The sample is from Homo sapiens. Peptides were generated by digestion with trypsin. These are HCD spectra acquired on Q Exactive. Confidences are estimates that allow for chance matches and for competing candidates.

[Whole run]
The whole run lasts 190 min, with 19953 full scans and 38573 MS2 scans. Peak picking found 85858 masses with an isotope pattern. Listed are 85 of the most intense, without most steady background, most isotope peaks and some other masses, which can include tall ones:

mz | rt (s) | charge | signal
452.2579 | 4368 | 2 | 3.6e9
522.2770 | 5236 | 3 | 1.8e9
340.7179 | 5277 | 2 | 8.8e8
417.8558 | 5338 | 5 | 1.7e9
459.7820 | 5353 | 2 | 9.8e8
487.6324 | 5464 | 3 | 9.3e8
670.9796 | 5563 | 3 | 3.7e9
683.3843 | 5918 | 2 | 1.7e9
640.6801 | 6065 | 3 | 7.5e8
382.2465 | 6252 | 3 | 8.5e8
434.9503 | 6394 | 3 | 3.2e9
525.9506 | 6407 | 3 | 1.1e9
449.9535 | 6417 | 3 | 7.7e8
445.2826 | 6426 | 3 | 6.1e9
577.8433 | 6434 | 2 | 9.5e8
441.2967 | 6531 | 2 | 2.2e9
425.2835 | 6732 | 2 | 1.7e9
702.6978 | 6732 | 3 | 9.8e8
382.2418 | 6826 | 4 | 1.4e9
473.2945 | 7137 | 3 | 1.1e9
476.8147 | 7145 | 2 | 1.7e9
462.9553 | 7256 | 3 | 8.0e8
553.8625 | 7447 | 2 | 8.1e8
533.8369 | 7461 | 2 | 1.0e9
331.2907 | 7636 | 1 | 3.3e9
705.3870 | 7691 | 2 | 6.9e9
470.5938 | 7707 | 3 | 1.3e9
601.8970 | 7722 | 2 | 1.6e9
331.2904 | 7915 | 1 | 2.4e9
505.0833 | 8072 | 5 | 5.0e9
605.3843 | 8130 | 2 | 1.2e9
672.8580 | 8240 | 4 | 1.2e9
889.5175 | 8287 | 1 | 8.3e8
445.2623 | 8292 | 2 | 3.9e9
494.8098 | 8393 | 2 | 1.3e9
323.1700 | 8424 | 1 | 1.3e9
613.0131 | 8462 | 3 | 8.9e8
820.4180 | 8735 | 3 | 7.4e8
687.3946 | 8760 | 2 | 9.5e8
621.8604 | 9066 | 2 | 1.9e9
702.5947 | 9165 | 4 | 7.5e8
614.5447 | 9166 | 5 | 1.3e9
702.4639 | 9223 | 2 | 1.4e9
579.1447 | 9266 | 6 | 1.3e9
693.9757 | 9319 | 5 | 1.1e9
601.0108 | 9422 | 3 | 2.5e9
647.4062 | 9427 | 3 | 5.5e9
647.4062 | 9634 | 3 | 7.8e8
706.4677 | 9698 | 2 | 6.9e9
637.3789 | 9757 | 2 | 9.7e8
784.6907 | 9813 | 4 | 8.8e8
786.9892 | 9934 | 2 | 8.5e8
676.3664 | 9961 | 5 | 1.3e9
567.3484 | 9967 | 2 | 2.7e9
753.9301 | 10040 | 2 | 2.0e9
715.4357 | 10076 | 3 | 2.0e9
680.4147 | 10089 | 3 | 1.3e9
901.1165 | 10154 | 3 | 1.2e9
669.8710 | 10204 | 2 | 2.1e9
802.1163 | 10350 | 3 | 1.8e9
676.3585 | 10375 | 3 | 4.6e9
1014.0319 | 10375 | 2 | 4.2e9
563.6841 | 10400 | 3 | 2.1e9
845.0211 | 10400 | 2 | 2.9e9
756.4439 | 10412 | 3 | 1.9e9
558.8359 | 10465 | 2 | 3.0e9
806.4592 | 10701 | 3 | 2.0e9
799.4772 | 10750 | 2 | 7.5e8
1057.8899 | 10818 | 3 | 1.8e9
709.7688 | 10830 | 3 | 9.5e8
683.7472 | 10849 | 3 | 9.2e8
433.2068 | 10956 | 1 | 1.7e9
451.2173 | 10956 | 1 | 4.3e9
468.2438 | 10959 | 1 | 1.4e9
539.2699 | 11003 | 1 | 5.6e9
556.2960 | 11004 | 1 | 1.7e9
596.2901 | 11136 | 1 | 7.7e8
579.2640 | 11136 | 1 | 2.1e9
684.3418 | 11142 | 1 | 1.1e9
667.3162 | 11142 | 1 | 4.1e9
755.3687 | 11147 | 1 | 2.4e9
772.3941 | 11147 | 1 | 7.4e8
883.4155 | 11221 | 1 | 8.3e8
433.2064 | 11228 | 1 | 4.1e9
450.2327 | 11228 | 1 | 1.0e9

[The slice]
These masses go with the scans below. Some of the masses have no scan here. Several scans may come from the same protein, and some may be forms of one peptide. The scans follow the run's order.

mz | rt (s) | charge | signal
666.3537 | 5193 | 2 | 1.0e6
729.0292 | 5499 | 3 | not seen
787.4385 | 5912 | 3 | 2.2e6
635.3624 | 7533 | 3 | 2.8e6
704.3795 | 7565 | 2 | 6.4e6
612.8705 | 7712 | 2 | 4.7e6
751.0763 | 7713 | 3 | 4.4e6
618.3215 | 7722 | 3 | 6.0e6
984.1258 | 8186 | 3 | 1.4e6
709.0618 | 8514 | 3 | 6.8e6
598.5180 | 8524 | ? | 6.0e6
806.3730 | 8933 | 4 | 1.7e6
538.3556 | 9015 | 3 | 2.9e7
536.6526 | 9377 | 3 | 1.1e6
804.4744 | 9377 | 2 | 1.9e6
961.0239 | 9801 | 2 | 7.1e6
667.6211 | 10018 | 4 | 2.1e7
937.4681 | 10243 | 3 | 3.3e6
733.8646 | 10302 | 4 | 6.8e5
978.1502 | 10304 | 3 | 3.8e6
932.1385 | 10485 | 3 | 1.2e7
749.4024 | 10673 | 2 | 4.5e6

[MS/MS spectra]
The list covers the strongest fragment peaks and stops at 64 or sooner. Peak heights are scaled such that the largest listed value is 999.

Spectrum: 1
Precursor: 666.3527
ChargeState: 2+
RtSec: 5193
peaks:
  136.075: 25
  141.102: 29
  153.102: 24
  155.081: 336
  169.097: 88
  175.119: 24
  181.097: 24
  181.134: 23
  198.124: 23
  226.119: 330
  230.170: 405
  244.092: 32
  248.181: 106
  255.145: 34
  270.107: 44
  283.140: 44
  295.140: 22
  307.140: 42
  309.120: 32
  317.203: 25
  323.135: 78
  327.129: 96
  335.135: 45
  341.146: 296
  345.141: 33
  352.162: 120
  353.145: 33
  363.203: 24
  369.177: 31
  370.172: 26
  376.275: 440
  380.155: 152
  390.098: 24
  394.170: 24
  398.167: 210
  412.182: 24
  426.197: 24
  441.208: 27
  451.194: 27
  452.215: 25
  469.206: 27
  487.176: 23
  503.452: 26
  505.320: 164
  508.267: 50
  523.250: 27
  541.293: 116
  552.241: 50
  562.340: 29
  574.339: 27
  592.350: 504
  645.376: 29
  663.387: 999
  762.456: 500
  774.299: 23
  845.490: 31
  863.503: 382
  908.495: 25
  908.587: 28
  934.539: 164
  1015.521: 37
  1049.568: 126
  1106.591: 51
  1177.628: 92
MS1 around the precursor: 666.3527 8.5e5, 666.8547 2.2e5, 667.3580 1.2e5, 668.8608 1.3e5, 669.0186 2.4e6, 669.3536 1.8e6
Matches: {"GPAGDATVASEK[TMT6plex]": "confident"}
Protein: Neutral amino acid transporter B(0) (SLC1A5, Q15758)
Fragment assignments: y1 at 376.275, y2 at 505.320, y3 at 592.350, y4 at 663.387, y5 at 762.456, y6 at 863.503, y7 at 934.539, y8 at 1049.568, y9 at 1106.591, y10 at 1177.628, b2 at 155.081, b3 at 226.119, b4 at 283.140, b5 at 398.167, b6 at 469.206, y3-H2O at 574.339, y4-H2O at 645.376, y6-H2O at 845.490, b5-H2O at 380.155, b6-H2O at 451.194, b7-H2O at 552.241, a3 at 198.124, a4 at 255.145, a5 at 370.172, a6 at 441.208, PA-CO internal at 141.102, PA internal at 169.097, AGD internal at 244.092, PAGD internal at 341.146, GDAT internal at 345.141, PAGDA internal at 412.182, tag ion at 230.170

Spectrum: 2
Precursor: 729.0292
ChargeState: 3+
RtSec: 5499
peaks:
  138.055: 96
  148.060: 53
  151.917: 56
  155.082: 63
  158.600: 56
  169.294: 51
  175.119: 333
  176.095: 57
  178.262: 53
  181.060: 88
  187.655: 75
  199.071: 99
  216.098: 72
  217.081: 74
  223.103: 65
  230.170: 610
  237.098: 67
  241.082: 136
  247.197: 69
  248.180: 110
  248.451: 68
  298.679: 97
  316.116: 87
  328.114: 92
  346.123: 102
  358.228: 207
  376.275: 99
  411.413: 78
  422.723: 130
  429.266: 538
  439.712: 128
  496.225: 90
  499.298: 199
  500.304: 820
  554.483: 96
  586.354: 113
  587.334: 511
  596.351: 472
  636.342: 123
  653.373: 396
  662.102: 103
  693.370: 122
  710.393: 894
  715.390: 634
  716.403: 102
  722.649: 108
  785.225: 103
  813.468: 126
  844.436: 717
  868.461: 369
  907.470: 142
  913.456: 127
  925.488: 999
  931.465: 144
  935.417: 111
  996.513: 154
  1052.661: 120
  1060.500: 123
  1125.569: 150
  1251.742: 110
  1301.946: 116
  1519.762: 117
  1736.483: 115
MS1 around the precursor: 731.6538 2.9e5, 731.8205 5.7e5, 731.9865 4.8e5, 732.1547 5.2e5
Matches: {"[TMT6plex]-QAASQESEEAGGTGGPPAGVR": "confident"}
Protein: KN motif and ankyrin repeat domain-containing protein 2 (KANK2, Q63ZY3)
Fragment assignments: y1 at 175.119, y5 at 499.298, y6 at 596.351, y6^2 at 298.679, y7 at 653.373, y8 at 710.393, y10 at 868.461, y11 at 925.488, y12 at 996.513, y13 at 1125.569, b1 at 358.228, b2 at 429.266, b3 at 500.304, b4 at 587.334, b5 at 715.390, b6 at 844.436, b7 at 931.465, y7-NH3 at 636.342, y8-NH3 at 693.370, y11-H2O at 907.470, b7-H2O at 913.456, GP internal at 155.082, ES-H2O internal at 199.071, SQ internal at 216.098, ES internal at 217.081, ESE-H2O internal at 328.114, ESE internal at 346.123, tag ion at 230.170

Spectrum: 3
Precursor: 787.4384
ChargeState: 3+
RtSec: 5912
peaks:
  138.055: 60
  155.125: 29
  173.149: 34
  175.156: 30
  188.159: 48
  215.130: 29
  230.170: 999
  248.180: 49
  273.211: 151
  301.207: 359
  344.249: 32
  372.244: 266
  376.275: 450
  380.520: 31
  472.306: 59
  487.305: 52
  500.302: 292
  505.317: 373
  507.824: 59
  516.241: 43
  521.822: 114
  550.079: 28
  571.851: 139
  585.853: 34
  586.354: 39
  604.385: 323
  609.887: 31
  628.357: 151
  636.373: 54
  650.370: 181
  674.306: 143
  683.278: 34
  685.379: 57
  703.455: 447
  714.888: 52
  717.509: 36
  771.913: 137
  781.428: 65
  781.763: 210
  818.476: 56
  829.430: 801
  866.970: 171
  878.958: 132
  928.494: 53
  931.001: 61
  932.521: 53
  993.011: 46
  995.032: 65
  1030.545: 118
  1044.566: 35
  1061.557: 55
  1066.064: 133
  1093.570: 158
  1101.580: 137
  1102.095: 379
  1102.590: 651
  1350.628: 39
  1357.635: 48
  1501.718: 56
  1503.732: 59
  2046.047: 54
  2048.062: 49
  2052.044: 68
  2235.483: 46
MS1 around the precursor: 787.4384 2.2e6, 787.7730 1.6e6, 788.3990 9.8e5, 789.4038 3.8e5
Matches: {"[TMT6plex]-AAQQGK[TMT6plex]QEENDVVEK[TMT6plex]": "confident"}
Protein: Sorting nexin-8 (SNX8, Q9Y5X2)
Fragment assignments: y1 at 376.275, y2 at 505.317, y3 at 604.385, y4 at 703.455, y5 at 818.476, y6 at 932.521, y7 at 1061.557, y11^2 at 866.970, y12^2 at 931.001, y13^2 at 995.032, y14^2 at 1030.545, b1 at 301.207, b2 at 372.244, b3 at 500.302, b4 at 628.357, b5 at 685.379, b6^2 at 521.822, b7^2 at 585.853, b8^2 at 650.370, b9^2 at 714.888, b10^2 at 771.913, b11^2 at 829.430, b12^2 at 878.958, b13^2 at 928.494, b14^2 at 993.011, y2-H2O at 487.305, a1 at 273.211, a2 at 344.249, a3 at 472.306, precursor-H2O^3 at 781.428, precursor-NH3^3 at 781.763, tag ion at 230.170, b7^2 M+1 at 586.354

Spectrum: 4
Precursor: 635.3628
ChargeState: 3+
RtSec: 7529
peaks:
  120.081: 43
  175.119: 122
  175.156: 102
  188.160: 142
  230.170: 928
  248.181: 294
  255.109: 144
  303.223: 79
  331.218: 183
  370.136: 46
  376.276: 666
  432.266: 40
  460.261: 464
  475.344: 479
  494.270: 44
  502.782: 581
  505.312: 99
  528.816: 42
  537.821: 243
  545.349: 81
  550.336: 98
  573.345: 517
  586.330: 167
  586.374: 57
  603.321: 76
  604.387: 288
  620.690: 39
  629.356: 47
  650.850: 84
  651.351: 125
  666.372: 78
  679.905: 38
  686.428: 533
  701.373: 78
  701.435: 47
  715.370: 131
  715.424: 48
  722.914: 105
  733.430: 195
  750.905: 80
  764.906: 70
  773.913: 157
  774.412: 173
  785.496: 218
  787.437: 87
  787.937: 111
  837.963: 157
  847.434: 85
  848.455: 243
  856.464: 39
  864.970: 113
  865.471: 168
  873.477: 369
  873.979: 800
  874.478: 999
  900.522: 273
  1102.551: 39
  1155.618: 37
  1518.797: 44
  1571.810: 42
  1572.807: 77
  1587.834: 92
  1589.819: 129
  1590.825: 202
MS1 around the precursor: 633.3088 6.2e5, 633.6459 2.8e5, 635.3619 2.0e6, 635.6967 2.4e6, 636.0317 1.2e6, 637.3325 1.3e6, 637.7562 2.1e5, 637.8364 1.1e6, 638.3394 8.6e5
Matches: {"[TMT6plex]-TELLVDRDEEVK[TMT6plex]": "confident"}
Protein: Ethanolamine kinase 1 (ETNK1, Q9HBU6)
Fragment assignments: y1 at 376.276, y2 at 475.344, y3 at 604.387, y4 at 733.430, y5 at 848.455, y6^2 at 502.782, y9^2 at 666.372, y10^2 at 722.914, y11^2 at 787.437, b1 at 331.218, b2 at 460.261, b3 at 573.345, b4 at 686.428, b5 at 785.496, b6 at 900.522, b7^2 at 528.816, b8^2 at 586.330, b9^2 at 650.850, b10^2 at 715.370, b11^2 at 764.906, y3-H2O at 586.374, y4-H2O at 715.424, y6-NH3^2 at 494.270, y7-NH3 at 1102.551, a1 at 303.223, a2 at 432.266, a3 at 545.349, precursor-H2O^3 at 629.356, tag ion at 230.170, b9^2 M+1 at 651.351, y11^2 M+1 at 787.937

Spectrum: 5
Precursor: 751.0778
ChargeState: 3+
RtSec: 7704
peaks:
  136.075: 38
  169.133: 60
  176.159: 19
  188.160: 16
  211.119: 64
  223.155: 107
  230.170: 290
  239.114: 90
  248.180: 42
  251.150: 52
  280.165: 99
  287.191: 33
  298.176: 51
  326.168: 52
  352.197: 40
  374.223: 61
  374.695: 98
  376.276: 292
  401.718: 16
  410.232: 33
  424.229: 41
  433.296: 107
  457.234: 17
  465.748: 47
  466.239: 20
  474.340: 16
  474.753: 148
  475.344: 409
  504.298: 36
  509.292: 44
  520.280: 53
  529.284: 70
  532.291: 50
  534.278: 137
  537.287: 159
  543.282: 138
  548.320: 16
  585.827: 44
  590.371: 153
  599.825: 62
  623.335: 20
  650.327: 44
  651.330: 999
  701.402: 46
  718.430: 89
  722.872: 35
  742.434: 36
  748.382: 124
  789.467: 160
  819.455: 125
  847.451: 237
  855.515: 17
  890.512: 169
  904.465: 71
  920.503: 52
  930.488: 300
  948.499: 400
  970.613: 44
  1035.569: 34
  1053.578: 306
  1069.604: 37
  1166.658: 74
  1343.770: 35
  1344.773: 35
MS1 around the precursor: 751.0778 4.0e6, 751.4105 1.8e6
Matches: {"[TMT6plex]-GSYNPVTHIYTAQDVK[TMT6plex]": "confident"}
Protein: Beta-hexosaminidase subunit alpha (HEXA, P06865)
Fragment assignments: y1 at 376.276, y2 at 475.344, y3 at 590.371, y4 at 718.430, y5 at 789.467, y6 at 890.512, y7 at 1053.578, y8 at 1166.658, b1 at 287.191, b2 at 374.223, b3 at 537.287, b4 at 651.330, b5 at 748.382, b6 at 847.451, b7 at 948.499, b8^2 at 543.282, b9^2 at 599.825, y4-NH3 at 701.402, y7-H2O at 1035.569, b7-H2O at 930.488, b8-H2O^2 at 534.278, b11-H2O^2 at 722.872, a3 at 509.292, a4 at 623.335, a6 at 819.455, a7 at 920.503, TH-CO internal at 211.119, HI-CO internal at 223.155, TH internal at 239.114, HI internal at 251.150, PVT-H2O internal at 280.165, PVT internal at 298.176, THI internal at 352.197, PVTHI internal at 548.320, imm. Y at 136.075, tag ion at 230.170

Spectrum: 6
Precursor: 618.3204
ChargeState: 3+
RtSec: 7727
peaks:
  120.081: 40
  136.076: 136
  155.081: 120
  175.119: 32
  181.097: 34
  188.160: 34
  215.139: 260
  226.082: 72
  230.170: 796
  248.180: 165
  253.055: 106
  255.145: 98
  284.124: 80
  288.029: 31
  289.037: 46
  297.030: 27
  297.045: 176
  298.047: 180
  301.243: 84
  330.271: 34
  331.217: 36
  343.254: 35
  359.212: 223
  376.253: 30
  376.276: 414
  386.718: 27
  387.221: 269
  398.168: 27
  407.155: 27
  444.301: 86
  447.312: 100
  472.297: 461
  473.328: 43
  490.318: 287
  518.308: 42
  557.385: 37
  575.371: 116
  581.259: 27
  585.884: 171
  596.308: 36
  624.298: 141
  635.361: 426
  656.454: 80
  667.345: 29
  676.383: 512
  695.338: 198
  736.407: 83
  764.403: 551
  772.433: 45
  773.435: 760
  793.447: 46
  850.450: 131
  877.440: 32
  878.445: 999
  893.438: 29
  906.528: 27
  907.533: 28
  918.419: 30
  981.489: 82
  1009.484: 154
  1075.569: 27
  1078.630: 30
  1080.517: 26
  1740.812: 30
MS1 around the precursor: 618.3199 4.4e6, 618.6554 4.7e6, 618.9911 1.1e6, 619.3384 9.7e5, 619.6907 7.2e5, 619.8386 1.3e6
Matches: {"[TMT6plex]-EIYENMAPGENK[TMT6plex]": "confident"}
Protein: 26S proteasome non-ATPase regulatory subunit 2 (PSMD2, Q13200)
Fragment assignments: y1 at 376.276, y2 at 490.318, y4 at 676.383, y5 at 773.435, y5^2 at 387.221, b1 at 359.212, b2 at 472.297, b3 at 635.361, b4 at 764.403, b5 at 878.445, b6 at 1009.484, b7 at 1080.517, a1 at 331.217, a2 at 444.301, a4 at 736.407, a5 at 850.450, a6 at 981.489, PG internal at 155.081, PGE internal at 284.124, PGEN internal at 398.168, YEN internal at 407.155, imm. Y at 136.076, tag ion at 230.170

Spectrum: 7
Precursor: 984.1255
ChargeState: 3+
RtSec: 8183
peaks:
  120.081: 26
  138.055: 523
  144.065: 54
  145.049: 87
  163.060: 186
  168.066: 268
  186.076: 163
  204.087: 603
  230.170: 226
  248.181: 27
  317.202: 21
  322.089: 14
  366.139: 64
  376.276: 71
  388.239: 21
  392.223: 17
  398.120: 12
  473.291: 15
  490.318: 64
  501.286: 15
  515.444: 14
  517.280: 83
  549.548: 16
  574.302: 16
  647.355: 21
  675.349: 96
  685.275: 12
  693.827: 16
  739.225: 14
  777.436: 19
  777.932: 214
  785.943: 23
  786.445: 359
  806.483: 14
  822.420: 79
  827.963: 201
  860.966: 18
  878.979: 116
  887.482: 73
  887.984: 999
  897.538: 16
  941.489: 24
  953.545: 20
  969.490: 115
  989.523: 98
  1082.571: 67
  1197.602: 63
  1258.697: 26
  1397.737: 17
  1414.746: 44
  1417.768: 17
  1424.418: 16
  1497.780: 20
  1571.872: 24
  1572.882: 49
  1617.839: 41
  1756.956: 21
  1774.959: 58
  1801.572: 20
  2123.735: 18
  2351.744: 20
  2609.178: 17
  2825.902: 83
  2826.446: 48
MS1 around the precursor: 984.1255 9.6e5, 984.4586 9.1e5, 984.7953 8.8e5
Matches: {"[TMT6plex]-SAEGTFFIN[Glycan:HexNAc2Hex6]K[TMT6plex]": "probable"}
Protein: Beta-hexosaminidase subunit alpha (HEXA, P06865)
Fragment assignments: y1 at 376.276, y2 at 490.318, y5 at 897.538, b1 at 317.202, b2 at 388.239, b3 at 517.280, b4 at 574.302, b5 at 675.349, b6 at 822.420, b7 at 969.490, b8 at 1082.571, y2-NH3 at 473.291, a5 at 647.355, a7 at 941.489, HexNAc fragment oxonium at 138.055, HexNAc fragment oxonium at 144.065, HexNAc-2H2O oxonium at 168.066, HexNAc-H2O oxonium at 186.076, HexNAc oxonium at 204.087, HexHexNAc oxonium at 366.139, Y0^2 at 786.445, Y1^2 at 887.984, Y2^2 at 989.523, Y0 at 1571.872, Y1 at 1774.959, imm. F at 120.081, tag ion at 230.170

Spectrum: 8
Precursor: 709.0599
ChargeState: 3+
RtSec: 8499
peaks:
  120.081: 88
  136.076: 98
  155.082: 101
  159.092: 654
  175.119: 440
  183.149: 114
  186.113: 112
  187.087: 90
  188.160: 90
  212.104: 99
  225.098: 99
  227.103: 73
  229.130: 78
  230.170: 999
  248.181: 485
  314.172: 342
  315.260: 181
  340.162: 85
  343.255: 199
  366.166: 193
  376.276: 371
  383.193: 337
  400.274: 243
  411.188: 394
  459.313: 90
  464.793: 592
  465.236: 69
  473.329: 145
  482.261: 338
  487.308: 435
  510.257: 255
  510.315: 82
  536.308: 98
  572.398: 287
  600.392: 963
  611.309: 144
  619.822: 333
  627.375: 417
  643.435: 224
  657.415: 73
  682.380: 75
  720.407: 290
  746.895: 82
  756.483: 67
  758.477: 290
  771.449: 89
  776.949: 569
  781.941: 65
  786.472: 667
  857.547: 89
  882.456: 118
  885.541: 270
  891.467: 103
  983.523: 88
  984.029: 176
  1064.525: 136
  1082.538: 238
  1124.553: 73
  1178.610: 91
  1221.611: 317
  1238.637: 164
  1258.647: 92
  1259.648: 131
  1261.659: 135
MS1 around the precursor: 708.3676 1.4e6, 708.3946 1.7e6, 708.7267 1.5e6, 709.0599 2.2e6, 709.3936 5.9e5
Matches: {"[TMT6plex]-LGSLWVPGGQGGSGNPVRR with an M+2 precursor": "probable"}
Protein: Antigen peptide transporter 1 (TAP1, Q03518)
Fragment assignments: y1 at 175.119, y13 at 1238.637, y13^2 at 619.822, b1 at 343.255, b2 at 400.274, b3 at 487.308, b4 at 600.392, b5 at 786.472, b6 at 885.541, y4-NH3 at 510.315, y9-NH3 at 882.456, y12-NH3 at 1124.553, y13-NH3 at 1221.611, y13-NH3^2 at 611.309, a1 at 315.260, a3 at 459.313, a4 at 572.398, a5 at 758.477, a6 at 857.547, PGG internal at 212.104, PGGQ internal at 340.162, imm. W at 159.092, tag ion at 230.170

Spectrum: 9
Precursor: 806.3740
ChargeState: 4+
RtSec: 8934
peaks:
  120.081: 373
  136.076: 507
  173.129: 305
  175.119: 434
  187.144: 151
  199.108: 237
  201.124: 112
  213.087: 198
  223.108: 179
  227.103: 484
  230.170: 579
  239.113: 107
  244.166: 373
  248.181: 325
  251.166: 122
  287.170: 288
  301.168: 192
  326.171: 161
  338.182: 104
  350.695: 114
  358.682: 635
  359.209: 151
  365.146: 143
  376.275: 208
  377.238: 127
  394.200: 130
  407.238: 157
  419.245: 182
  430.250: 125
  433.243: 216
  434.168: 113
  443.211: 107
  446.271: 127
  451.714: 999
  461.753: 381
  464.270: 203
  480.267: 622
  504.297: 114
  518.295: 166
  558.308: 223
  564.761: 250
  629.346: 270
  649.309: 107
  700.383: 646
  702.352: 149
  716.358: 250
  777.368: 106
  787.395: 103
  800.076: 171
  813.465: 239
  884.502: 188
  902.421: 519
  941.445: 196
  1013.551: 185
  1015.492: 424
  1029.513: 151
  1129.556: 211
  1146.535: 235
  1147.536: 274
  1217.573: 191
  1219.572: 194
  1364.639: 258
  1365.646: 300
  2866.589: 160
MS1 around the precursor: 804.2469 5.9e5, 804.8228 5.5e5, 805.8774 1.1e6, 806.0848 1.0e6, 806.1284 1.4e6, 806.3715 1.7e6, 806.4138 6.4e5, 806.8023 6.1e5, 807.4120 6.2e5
Matches: {"[TMT6plex]-FSHDADPEVSYNSIFAMGM[Oxidation]VGSGTNNAR with an M+3 precursor": "possible", "[TMT6plex]-FSHDADPEVSYNSIFAM[Oxidation]GMVGSGTNNAR with an M+3 precursor": "possible"}
These differ only in where the modification sits.
Protein: 26S proteasome non-ATPase regulatory subunit 2 (PSMD2, Q13200)
Fragment assignments (first sequence): y1 at 175.119, b1 at 377.238, b2 at 464.270, b3^2 at 301.168, b4 at 716.358, b4^2 at 358.682, b5 at 787.395, b5^2 at 394.200, b6 at 902.421, b6^2 at 451.714, b8^2 at 564.761, y11-CH4SO at 1015.492, y12-CH4SO at 1146.535, y13-CH4SO at 1217.573, y14-CH4SO at 1364.639, PEV internal at 326.171, SYN internal at 365.146, imm. F at 120.081, imm. Y at 136.076, tag ion at 230.170, y12-CH4SO M+1 at 1147.536, y14-CH4SO M+1 at 1365.646

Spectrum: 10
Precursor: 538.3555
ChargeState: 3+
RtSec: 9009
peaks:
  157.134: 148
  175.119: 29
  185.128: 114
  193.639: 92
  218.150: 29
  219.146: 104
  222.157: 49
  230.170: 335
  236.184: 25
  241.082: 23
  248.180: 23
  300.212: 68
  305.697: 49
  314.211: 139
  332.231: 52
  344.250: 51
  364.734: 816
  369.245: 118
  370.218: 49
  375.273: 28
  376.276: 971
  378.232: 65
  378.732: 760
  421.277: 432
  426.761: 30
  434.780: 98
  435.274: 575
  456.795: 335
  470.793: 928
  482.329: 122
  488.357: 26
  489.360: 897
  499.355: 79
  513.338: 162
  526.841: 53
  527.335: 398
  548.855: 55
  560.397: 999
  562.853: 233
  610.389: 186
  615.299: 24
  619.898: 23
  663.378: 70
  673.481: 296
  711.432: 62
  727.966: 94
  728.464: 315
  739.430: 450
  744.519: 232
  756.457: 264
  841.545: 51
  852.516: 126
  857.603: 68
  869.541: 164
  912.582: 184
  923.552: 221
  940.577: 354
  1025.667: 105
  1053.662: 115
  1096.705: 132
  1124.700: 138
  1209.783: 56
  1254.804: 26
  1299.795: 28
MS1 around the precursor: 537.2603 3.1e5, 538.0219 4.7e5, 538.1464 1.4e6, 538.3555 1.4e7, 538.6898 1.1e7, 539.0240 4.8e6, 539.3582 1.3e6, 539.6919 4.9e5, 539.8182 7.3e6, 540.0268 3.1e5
Matches: {"[TMT6plex]-RLQELALALK[TMT6plex]": "confident"}
Protein: Transmembrane protein 120A (TMEM120A, Q9BXJ8)
Fragment assignments: y1 at 376.276, y2 at 489.360, y3 at 560.397, y4 at 673.481, y5 at 744.519, y6 at 857.603, b1^2 at 193.639, b2 at 499.355, b3^2 at 314.211, b4 at 756.457, b4^2 at 378.732, b5 at 869.541, b5^2 at 435.274, b6 at 940.577, b6^2 at 470.793, b7 at 1053.662, b7^2 at 527.335, b8 at 1124.700, b8^2 at 562.853, y8-H2O^2 at 548.855, y9-H2O at 1209.783, b2-NH3 at 482.329, b3-NH3 at 610.389, b3-NH3^2 at 305.697, b4-NH3 at 739.430, b4-NH3^2 at 370.218, b5-NH3 at 852.516, b5-NH3^2 at 426.761, b6-NH3 at 923.552, a4 at 728.464, a5 at 841.545, a6 at 912.582, a7 at 1025.667, a8 at 1096.705, LA-CO internal at 157.134, LA internal at 185.128, tag ion at 230.170

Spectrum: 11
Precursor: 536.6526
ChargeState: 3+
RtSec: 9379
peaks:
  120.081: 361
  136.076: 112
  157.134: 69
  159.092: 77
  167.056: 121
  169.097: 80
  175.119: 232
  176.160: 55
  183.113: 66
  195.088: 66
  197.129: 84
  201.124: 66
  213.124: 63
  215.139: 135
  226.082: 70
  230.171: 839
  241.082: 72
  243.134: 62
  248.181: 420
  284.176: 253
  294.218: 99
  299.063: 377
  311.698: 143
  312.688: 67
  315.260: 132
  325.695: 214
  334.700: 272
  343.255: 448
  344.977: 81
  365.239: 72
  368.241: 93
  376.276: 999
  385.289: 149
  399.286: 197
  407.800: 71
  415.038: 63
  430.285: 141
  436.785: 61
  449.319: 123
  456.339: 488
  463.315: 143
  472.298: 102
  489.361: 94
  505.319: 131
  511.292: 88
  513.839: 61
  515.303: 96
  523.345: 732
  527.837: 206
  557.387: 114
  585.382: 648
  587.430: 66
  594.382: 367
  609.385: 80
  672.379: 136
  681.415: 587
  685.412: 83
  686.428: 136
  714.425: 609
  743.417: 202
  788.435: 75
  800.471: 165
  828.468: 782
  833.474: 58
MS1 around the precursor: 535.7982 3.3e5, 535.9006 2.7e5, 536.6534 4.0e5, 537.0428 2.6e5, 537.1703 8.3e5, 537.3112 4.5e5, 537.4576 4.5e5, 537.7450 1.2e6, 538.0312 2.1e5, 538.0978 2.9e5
Matches: {"[TMT6plex]-LLEENVSAFK[TMT6plex]": "confident"}
Protein: Structural maintenance of chromosomes protein 4 (SMC4, Q9NTJ3)
Fragment assignments: y1 at 376.276, y2 at 523.345, y3 at 594.382, y4 at 681.415, b1 at 343.255, b2 at 456.339, b3 at 585.382, b4 at 714.425, b5 at 828.468, a1 at 315.260, a3 at 557.387, a4 at 686.428, a5 at 800.471, LE-CO internal at 215.139, LE internal at 243.134, imm. F at 120.081, tag ion at 230.171

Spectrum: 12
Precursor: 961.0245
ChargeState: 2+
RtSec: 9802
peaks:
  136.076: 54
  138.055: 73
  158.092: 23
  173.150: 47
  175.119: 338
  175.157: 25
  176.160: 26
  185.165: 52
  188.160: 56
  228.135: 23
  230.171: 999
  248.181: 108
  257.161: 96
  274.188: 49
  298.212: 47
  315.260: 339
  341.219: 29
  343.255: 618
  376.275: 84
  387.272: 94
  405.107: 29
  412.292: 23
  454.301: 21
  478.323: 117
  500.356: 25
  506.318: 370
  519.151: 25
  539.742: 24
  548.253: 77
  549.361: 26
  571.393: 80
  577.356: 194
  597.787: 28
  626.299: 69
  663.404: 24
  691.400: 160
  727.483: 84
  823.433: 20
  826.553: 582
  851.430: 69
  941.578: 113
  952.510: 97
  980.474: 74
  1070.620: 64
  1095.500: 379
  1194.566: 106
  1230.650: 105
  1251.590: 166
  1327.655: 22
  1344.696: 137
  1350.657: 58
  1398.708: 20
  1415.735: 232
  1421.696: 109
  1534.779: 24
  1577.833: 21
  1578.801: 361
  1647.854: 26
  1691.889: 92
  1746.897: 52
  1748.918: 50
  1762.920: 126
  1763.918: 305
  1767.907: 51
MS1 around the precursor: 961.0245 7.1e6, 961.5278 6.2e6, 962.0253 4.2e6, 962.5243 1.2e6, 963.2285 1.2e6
Matches: {"[TMT6plex]-LYANC[Carbamidomethyl]EDVGVAILVR": "confident"}
Protein: Cytoglobin (CYGB, Q8WWM9)
Fragment assignments: y1 at 175.119, y2 at 274.188, y3 at 387.272, y4 at 500.356, y5 at 571.393, y7 at 727.483, y8 at 826.553, y9 at 941.578, y10 at 1070.620, y11 at 1230.650, y12 at 1344.696, y13 at 1415.735, y14 at 1578.801, b1 at 343.255, b2 at 506.318, b3 at 577.356, b4 at 691.400, b5 at 851.430, b6 at 980.474, b7 at 1095.500, b8 at 1194.566, b9 at 1251.590, b10 at 1350.657, b11 at 1421.696, b12 at 1534.779, b13 at 1647.854, y1-NH3 at 158.092, y2-NH3 at 257.161, y13-NH3 at 1398.708, a1 at 315.260, a2 at 478.323, a3 at 549.361, a4 at 663.404, a5 at 823.433, precursor-NH3^2 at 952.510, GVA internal at 228.135, AIL internal at 298.212, GVAI internal at 341.219, C[Carbamidomethyl]ED internal at 405.107, NC[Carbamidomethyl]ED internal at 519.151, imm. Y at 136.076, tag ion at 230.171

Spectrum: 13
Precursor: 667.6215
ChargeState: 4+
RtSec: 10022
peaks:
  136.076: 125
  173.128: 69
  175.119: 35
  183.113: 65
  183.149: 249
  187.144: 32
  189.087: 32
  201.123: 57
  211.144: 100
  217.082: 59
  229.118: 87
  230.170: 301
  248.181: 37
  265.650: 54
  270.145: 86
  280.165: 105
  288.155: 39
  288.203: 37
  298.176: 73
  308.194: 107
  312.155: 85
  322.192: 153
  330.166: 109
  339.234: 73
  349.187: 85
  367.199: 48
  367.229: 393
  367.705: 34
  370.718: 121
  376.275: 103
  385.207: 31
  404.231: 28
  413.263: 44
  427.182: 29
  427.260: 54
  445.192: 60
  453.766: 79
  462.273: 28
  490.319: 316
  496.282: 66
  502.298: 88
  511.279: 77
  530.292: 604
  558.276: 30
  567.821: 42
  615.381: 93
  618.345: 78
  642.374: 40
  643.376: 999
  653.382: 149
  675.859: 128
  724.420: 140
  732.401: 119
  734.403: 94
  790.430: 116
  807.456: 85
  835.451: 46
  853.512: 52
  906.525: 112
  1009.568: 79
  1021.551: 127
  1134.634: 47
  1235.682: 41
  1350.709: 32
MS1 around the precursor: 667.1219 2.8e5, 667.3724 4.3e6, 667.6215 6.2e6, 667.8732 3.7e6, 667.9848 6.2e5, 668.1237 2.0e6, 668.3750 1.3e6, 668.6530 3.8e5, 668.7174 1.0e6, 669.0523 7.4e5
Matches: {"[TMT6plex]-HYLPLSSILDTLDVM[Oxidation]AYNK[TMT6plex]": "probable"}
Protein: Beta-hexosaminidase subunit alpha (HEXA, P06865)
Fragment assignments: y1 at 376.275, y2 at 490.319, y3 at 653.382, y4 at 724.420, b1 at 367.229, b2 at 530.292, b2^2 at 265.650, b3 at 643.376, b3^2 at 322.192, b4^2 at 370.718, b5 at 853.512, b5^2 at 427.260, y5-CH4SO at 807.456, y6-CH4SO at 906.525, y7-CH4SO at 1021.551, y8-CH4SO at 1134.634, y9-CH4SO at 1235.682, y10-CH4SO at 1350.709, b7-H2O at 1009.568, a1 at 339.234, a2 at 502.298, a3 at 615.381, LS-CO internal at 173.128, LS-H2O internal at 183.113, LP-CO internal at 183.149, DT-CO internal at 189.087, LS internal at 201.123, LP internal at 211.144, DT internal at 217.082, LD internal at 229.118, LSS-H2O internal at 270.145, PLS-H2O internal at 280.165, LSS internal at 288.155, PLS internal at 298.176, LDT-H2O internal at 312.155, LDT internal at 330.166, PLSS internal at 385.207, DTLD internal at 445.192, imm. Y at 136.076, tag ion at 230.170

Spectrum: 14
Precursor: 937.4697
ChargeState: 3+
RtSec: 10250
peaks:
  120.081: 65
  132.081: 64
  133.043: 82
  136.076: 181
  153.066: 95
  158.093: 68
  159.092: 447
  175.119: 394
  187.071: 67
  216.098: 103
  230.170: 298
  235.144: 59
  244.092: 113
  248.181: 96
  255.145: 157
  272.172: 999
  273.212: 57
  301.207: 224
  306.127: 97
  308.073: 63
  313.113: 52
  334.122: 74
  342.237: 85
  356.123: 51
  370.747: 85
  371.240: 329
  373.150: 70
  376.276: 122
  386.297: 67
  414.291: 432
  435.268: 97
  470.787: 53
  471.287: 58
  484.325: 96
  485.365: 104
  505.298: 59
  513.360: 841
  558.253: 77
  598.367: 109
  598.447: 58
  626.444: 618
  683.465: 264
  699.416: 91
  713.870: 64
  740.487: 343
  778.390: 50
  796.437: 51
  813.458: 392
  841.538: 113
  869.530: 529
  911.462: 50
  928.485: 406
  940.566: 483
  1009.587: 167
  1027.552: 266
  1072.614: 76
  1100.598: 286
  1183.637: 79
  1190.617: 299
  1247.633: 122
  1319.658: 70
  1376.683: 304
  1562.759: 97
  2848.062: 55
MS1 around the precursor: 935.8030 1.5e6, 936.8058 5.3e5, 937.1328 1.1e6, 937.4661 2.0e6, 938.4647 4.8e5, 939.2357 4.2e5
Matches: {"[TMT6plex]-ALVIGGEAC[Carbamidomethyl]M[Oxidation]WGEYVDNTNLVPR with an M+1 precursor": "confident"}
Protein: Beta-hexosaminidase subunit alpha (HEXA, P06865)
Fragment assignments: y1 at 175.119, y2 at 272.172, y3 at 371.240, y4 at 484.325, y5 at 598.367, y6 at 699.416, y7 at 813.458, y8 at 928.485, y9 at 1027.552, y10 at 1190.617, y11 at 1319.658, y12 at 1376.683, y13 at 1562.759, b1 at 301.207, b2 at 414.291, b3 at 513.360, b4 at 626.444, b5 at 683.465, b6 at 740.487, b7 at 869.530, b8 at 940.566, b9 at 1100.598, b10 at 1247.633, y1-NH3 at 158.093, y2-NH3 at 255.145, y7-NH3 at 796.437, y8-NH3 at 911.462, b10-CH4SO at 1183.637, a1 at 273.212, a2 at 386.297, a3 at 485.365, a4 at 598.447, a7 at 841.538, GE internal at 187.071, NT internal at 216.098, GGE internal at 244.092, M[Oxidation]W-CO internal at 306.127, C[Carbamidomethyl]M[Oxidation] internal at 308.073, M[Oxidation]W internal at 334.122, WGE internal at 373.150, imm. C(cam) at 133.043, imm. Y at 136.076, imm. W at 159.092, tag ion at 230.170

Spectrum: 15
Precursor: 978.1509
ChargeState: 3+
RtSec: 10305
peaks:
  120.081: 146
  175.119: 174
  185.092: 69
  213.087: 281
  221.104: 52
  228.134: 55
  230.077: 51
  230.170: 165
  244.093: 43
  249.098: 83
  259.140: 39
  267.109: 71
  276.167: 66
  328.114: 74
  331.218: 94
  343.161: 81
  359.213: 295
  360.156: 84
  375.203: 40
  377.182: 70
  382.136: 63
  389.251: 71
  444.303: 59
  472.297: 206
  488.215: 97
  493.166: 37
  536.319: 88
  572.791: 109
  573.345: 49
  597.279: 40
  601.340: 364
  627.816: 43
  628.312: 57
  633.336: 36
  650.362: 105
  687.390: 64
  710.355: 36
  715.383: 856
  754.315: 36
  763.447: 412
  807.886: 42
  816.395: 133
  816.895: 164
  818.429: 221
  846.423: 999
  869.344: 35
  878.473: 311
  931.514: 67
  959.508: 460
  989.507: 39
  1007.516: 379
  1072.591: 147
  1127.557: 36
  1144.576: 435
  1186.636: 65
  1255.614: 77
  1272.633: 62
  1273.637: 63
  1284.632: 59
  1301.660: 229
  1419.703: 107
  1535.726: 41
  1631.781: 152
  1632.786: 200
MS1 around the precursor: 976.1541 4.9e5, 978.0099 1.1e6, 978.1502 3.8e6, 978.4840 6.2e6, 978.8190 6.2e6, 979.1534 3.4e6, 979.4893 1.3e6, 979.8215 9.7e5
Matches: {"[TMT6plex]-EIENMILNDPDFQHEDLNFLTR": "confident"}
Protein: Peroxisomal acyl-coenzyme A oxidase 1 (ACOX1, Q15067)
Fragment assignments: y1 at 175.119, y2 at 276.167, y3 at 389.251, y4 at 536.319, y5 at 650.362, y6 at 763.447, y7 at 878.473, y8 at 1007.516, y9 at 1144.576, y9^2 at 572.791, y10 at 1272.633, y11 at 1419.703, y11^2 at 710.355, y13 at 1631.781, y13^2 at 816.395, b1 at 359.213, b2 at 472.297, b3 at 601.340, b4 at 715.383, b5 at 846.423, b6 at 959.508, b7 at 1072.591, b8 at 1186.636, b9 at 1301.660, y2-NH3 at 259.140, y5-NH3 at 633.336, y8-H2O at 989.507, y9-NH3 at 1127.557, y10-NH3 at 1255.614, y10-H2O^2 at 627.816, y10-NH3^2 at 628.312, y13-NH3^2 at 807.886, b9-NH3 at 1284.632, a1 at 331.218, a2 at 444.303, a3 at 573.345, a4 at 687.390, a5 at 818.429, a6 at 931.514, DP-CO internal at 185.092, DP internal at 213.087, LN internal at 228.134, ND internal at 230.077, EN internal at 244.093, HE-H2O internal at 249.098, HE internal at 267.109, DPD internal at 328.114, LND internal at 343.161, PDF internal at 360.156, LNF internal at 375.203, HED internal at 382.136, IENM internal at 488.215, PDFQHE internal at 754.315, imm. F at 120.081, tag ion at 230.170, y13^2 M+1 at 816.895, y10 M+1 at 1273.637, y13 M+1 at 1632.786

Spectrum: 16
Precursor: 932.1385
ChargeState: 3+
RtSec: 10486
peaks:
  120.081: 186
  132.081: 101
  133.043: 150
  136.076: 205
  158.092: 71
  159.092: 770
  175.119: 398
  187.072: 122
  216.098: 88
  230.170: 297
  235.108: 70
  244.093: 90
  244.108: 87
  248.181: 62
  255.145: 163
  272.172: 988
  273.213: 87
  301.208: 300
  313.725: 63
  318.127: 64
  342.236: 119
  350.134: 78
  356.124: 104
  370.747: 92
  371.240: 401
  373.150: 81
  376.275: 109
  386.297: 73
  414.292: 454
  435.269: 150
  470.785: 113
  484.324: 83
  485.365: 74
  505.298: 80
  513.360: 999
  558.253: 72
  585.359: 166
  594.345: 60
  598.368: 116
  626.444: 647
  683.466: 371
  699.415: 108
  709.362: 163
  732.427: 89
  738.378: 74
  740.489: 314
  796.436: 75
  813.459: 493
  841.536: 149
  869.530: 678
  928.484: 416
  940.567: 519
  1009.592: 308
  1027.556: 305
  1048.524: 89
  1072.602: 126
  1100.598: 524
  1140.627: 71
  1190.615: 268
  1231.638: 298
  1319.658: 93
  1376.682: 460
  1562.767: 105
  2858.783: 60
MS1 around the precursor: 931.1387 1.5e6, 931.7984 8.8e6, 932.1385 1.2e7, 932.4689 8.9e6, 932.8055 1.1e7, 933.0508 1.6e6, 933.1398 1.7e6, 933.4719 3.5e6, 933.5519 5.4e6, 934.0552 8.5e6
Matches: {"[TMT6plex]-ALVIGGEAC[Carbamidomethyl]MWGEYVDNTNLVPR with an M+1 precursor": "confident"}
Protein: Beta-hexosaminidase subunit alpha (HEXA, P06865)
Fragment assignments: y1 at 175.119, y2 at 272.172, y3 at 371.240, y4 at 484.324, y5 at 598.368, y6 at 699.415, y7 at 813.459, y8 at 928.484, y9 at 1027.556, y10 at 1190.615, y11 at 1319.658, y12 at 1376.682, y13 at 1562.767, b1 at 301.208, b2 at 414.292, b3 at 513.360, b4 at 626.444, b5 at 683.466, b6 at 740.489, b7 at 869.530, b8 at 940.567, b9 at 1100.598, b10 at 1231.638, y1-NH3 at 158.092, y2-NH3 at 255.145, y7-NH3 at 796.436, a1 at 273.213, a2 at 386.297, a3 at 485.365, a7 at 841.536, a9 at 1072.602, GE internal at 187.072, NT internal at 216.098, GGE internal at 244.093, WG internal at 244.108, MW internal at 318.127, GEY internal at 350.134, WGE internal at 373.150, imm. C(cam) at 133.043, imm. Y at 136.076, imm. W at 159.092, tag ion at 230.170

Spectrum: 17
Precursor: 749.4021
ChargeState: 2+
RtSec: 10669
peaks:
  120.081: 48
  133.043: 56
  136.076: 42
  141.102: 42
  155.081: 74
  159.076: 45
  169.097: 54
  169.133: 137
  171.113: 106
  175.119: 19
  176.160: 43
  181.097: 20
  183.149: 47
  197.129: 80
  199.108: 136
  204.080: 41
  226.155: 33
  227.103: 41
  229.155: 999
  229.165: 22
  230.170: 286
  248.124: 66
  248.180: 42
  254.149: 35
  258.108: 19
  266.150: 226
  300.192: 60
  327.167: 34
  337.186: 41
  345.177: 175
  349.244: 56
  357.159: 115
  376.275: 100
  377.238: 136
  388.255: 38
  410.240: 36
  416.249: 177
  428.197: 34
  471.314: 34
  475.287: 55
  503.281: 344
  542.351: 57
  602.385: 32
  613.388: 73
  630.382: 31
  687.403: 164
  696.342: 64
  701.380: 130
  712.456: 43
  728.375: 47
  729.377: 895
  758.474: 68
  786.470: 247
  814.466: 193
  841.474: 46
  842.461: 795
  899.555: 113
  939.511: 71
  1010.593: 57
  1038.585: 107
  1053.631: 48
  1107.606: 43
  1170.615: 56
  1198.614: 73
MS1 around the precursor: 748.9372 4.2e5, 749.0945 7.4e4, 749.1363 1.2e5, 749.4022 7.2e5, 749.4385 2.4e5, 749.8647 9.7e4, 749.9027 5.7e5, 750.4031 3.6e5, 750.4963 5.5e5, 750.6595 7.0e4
Matches: {"[TMT6plex]-WSPELPVC[Carbamidomethyl]API": "confident"}
Protein: Beta-2-glycoprotein 1 (APOH, P02749)
Fragment assignments: y2 at 229.155, y3 at 300.192, b1 at 416.249, b2 at 503.281, b4 at 729.377, b5 at 842.461, b6 at 939.511, b7 at 1038.585, b8 at 1198.614, a1 at 388.255, a2 at 475.287, a4 at 701.380, a5 at 814.466, a7 at 1010.593, a8 at 1170.615, AP-CO internal at 141.102, AP internal at 169.097, PV-CO internal at 169.133, PV internal at 197.129, PE-CO internal at 199.108, PE internal at 227.103, PVC[Carbamidomethyl] internal at 357.159, PVC[Carbamidomethyl]A internal at 428.197, PELPVC[Carbamidomethyl] internal at 696.342, imm. C(cam) at 133.043, tag ion at 230.170

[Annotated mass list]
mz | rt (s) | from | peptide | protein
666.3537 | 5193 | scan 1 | GPAGDATVASEK[TMT6plex] | SLC1A5
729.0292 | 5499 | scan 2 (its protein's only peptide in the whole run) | [TMT6plex]-QAASQESEEAGGTGGPPAGVR | KANK2 (rests on one peptide)
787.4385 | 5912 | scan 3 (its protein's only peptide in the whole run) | [TMT6plex]-AAQQGK[TMT6plex]QEENDVVEK[TMT6plex] | SNX8 (rests on one peptide)
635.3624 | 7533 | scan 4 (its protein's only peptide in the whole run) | [TMT6plex]-TELLVDRDEEVK[TMT6plex] | ETNK1 (rests on one peptide)
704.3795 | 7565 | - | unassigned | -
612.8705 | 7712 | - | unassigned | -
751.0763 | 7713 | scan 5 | [TMT6plex]-GSYNPVTHIYTAQDVK[TMT6plex] | HEXA
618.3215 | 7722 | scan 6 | [TMT6plex]-EIYENMAPGENK[TMT6plex] | PSMD2
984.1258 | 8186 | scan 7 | [TMT6plex]-SAEGTFFIN[Glycan:HexNAc2Hex6]K[TMT6plex] | HEXA
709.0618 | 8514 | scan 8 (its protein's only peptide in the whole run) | [TMT6plex]-LGSLWVPGGQGGSGNPVRR with an M+2 precursor | TAP1 (rests on one peptide)
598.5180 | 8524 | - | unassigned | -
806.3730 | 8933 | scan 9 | [TMT6plex]-FSHDADPEVSYNSIFAMGM[Oxidation]VGSGTNNAR with an M+3 precursor (site uncertain) | PSMD2
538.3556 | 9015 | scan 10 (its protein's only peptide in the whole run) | [TMT6plex]-RLQELALALK[TMT6plex] | TMEM120A (rests on one peptide)
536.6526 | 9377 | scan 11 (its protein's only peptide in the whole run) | [TMT6plex]-LLEENVSAFK[TMT6plex] | SMC4 (rests on one peptide)
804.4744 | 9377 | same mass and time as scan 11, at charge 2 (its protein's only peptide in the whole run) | [TMT6plex]-LLEENVSAFK[TMT6plex] | SMC4 (rests on one peptide)
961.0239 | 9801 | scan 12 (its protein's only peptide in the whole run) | [TMT6plex]-LYANC[Carbamidomethyl]EDVGVAILVR | CYGB (rests on one peptide)
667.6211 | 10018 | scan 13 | [TMT6plex]-HYLPLSSILDTLDVM[Oxidation]AYNK[TMT6plex] | HEXA
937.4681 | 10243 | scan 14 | [TMT6plex]-ALVIGGEAC[Carbamidomethyl]M[Oxidation]WGEYVDNTNLVPR with an M+1 precursor | HEXA
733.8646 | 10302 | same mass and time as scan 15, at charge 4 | [TMT6plex]-EIENMILNDPDFQHEDLNFLTR | ACOX1
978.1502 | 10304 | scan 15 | [TMT6plex]-EIENMILNDPDFQHEDLNFLTR | ACOX1
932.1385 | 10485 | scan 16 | [TMT6plex]-ALVIGGEAC[Carbamidomethyl]MWGEYVDNTNLVPR with an M+1 precursor | HEXA
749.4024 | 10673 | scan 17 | [TMT6plex]-WSPELPVC[Carbamidomethyl]API | APOH

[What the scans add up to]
- Scans 5, 7, 13, 14 and 16: 4 peptides of Beta-hexosaminidase subunit alpha (HEXA, P06865). These scans cover residues 149-158, 179-197, 225-240 and 450-472 of its 529 residues.
- Scans 6 and 9: 2 peptides of 26S proteasome non-ATPase regulatory subunit 2 (PSMD2, Q13200). These scans cover residues 108-119 and 713-740 of its 908 residues.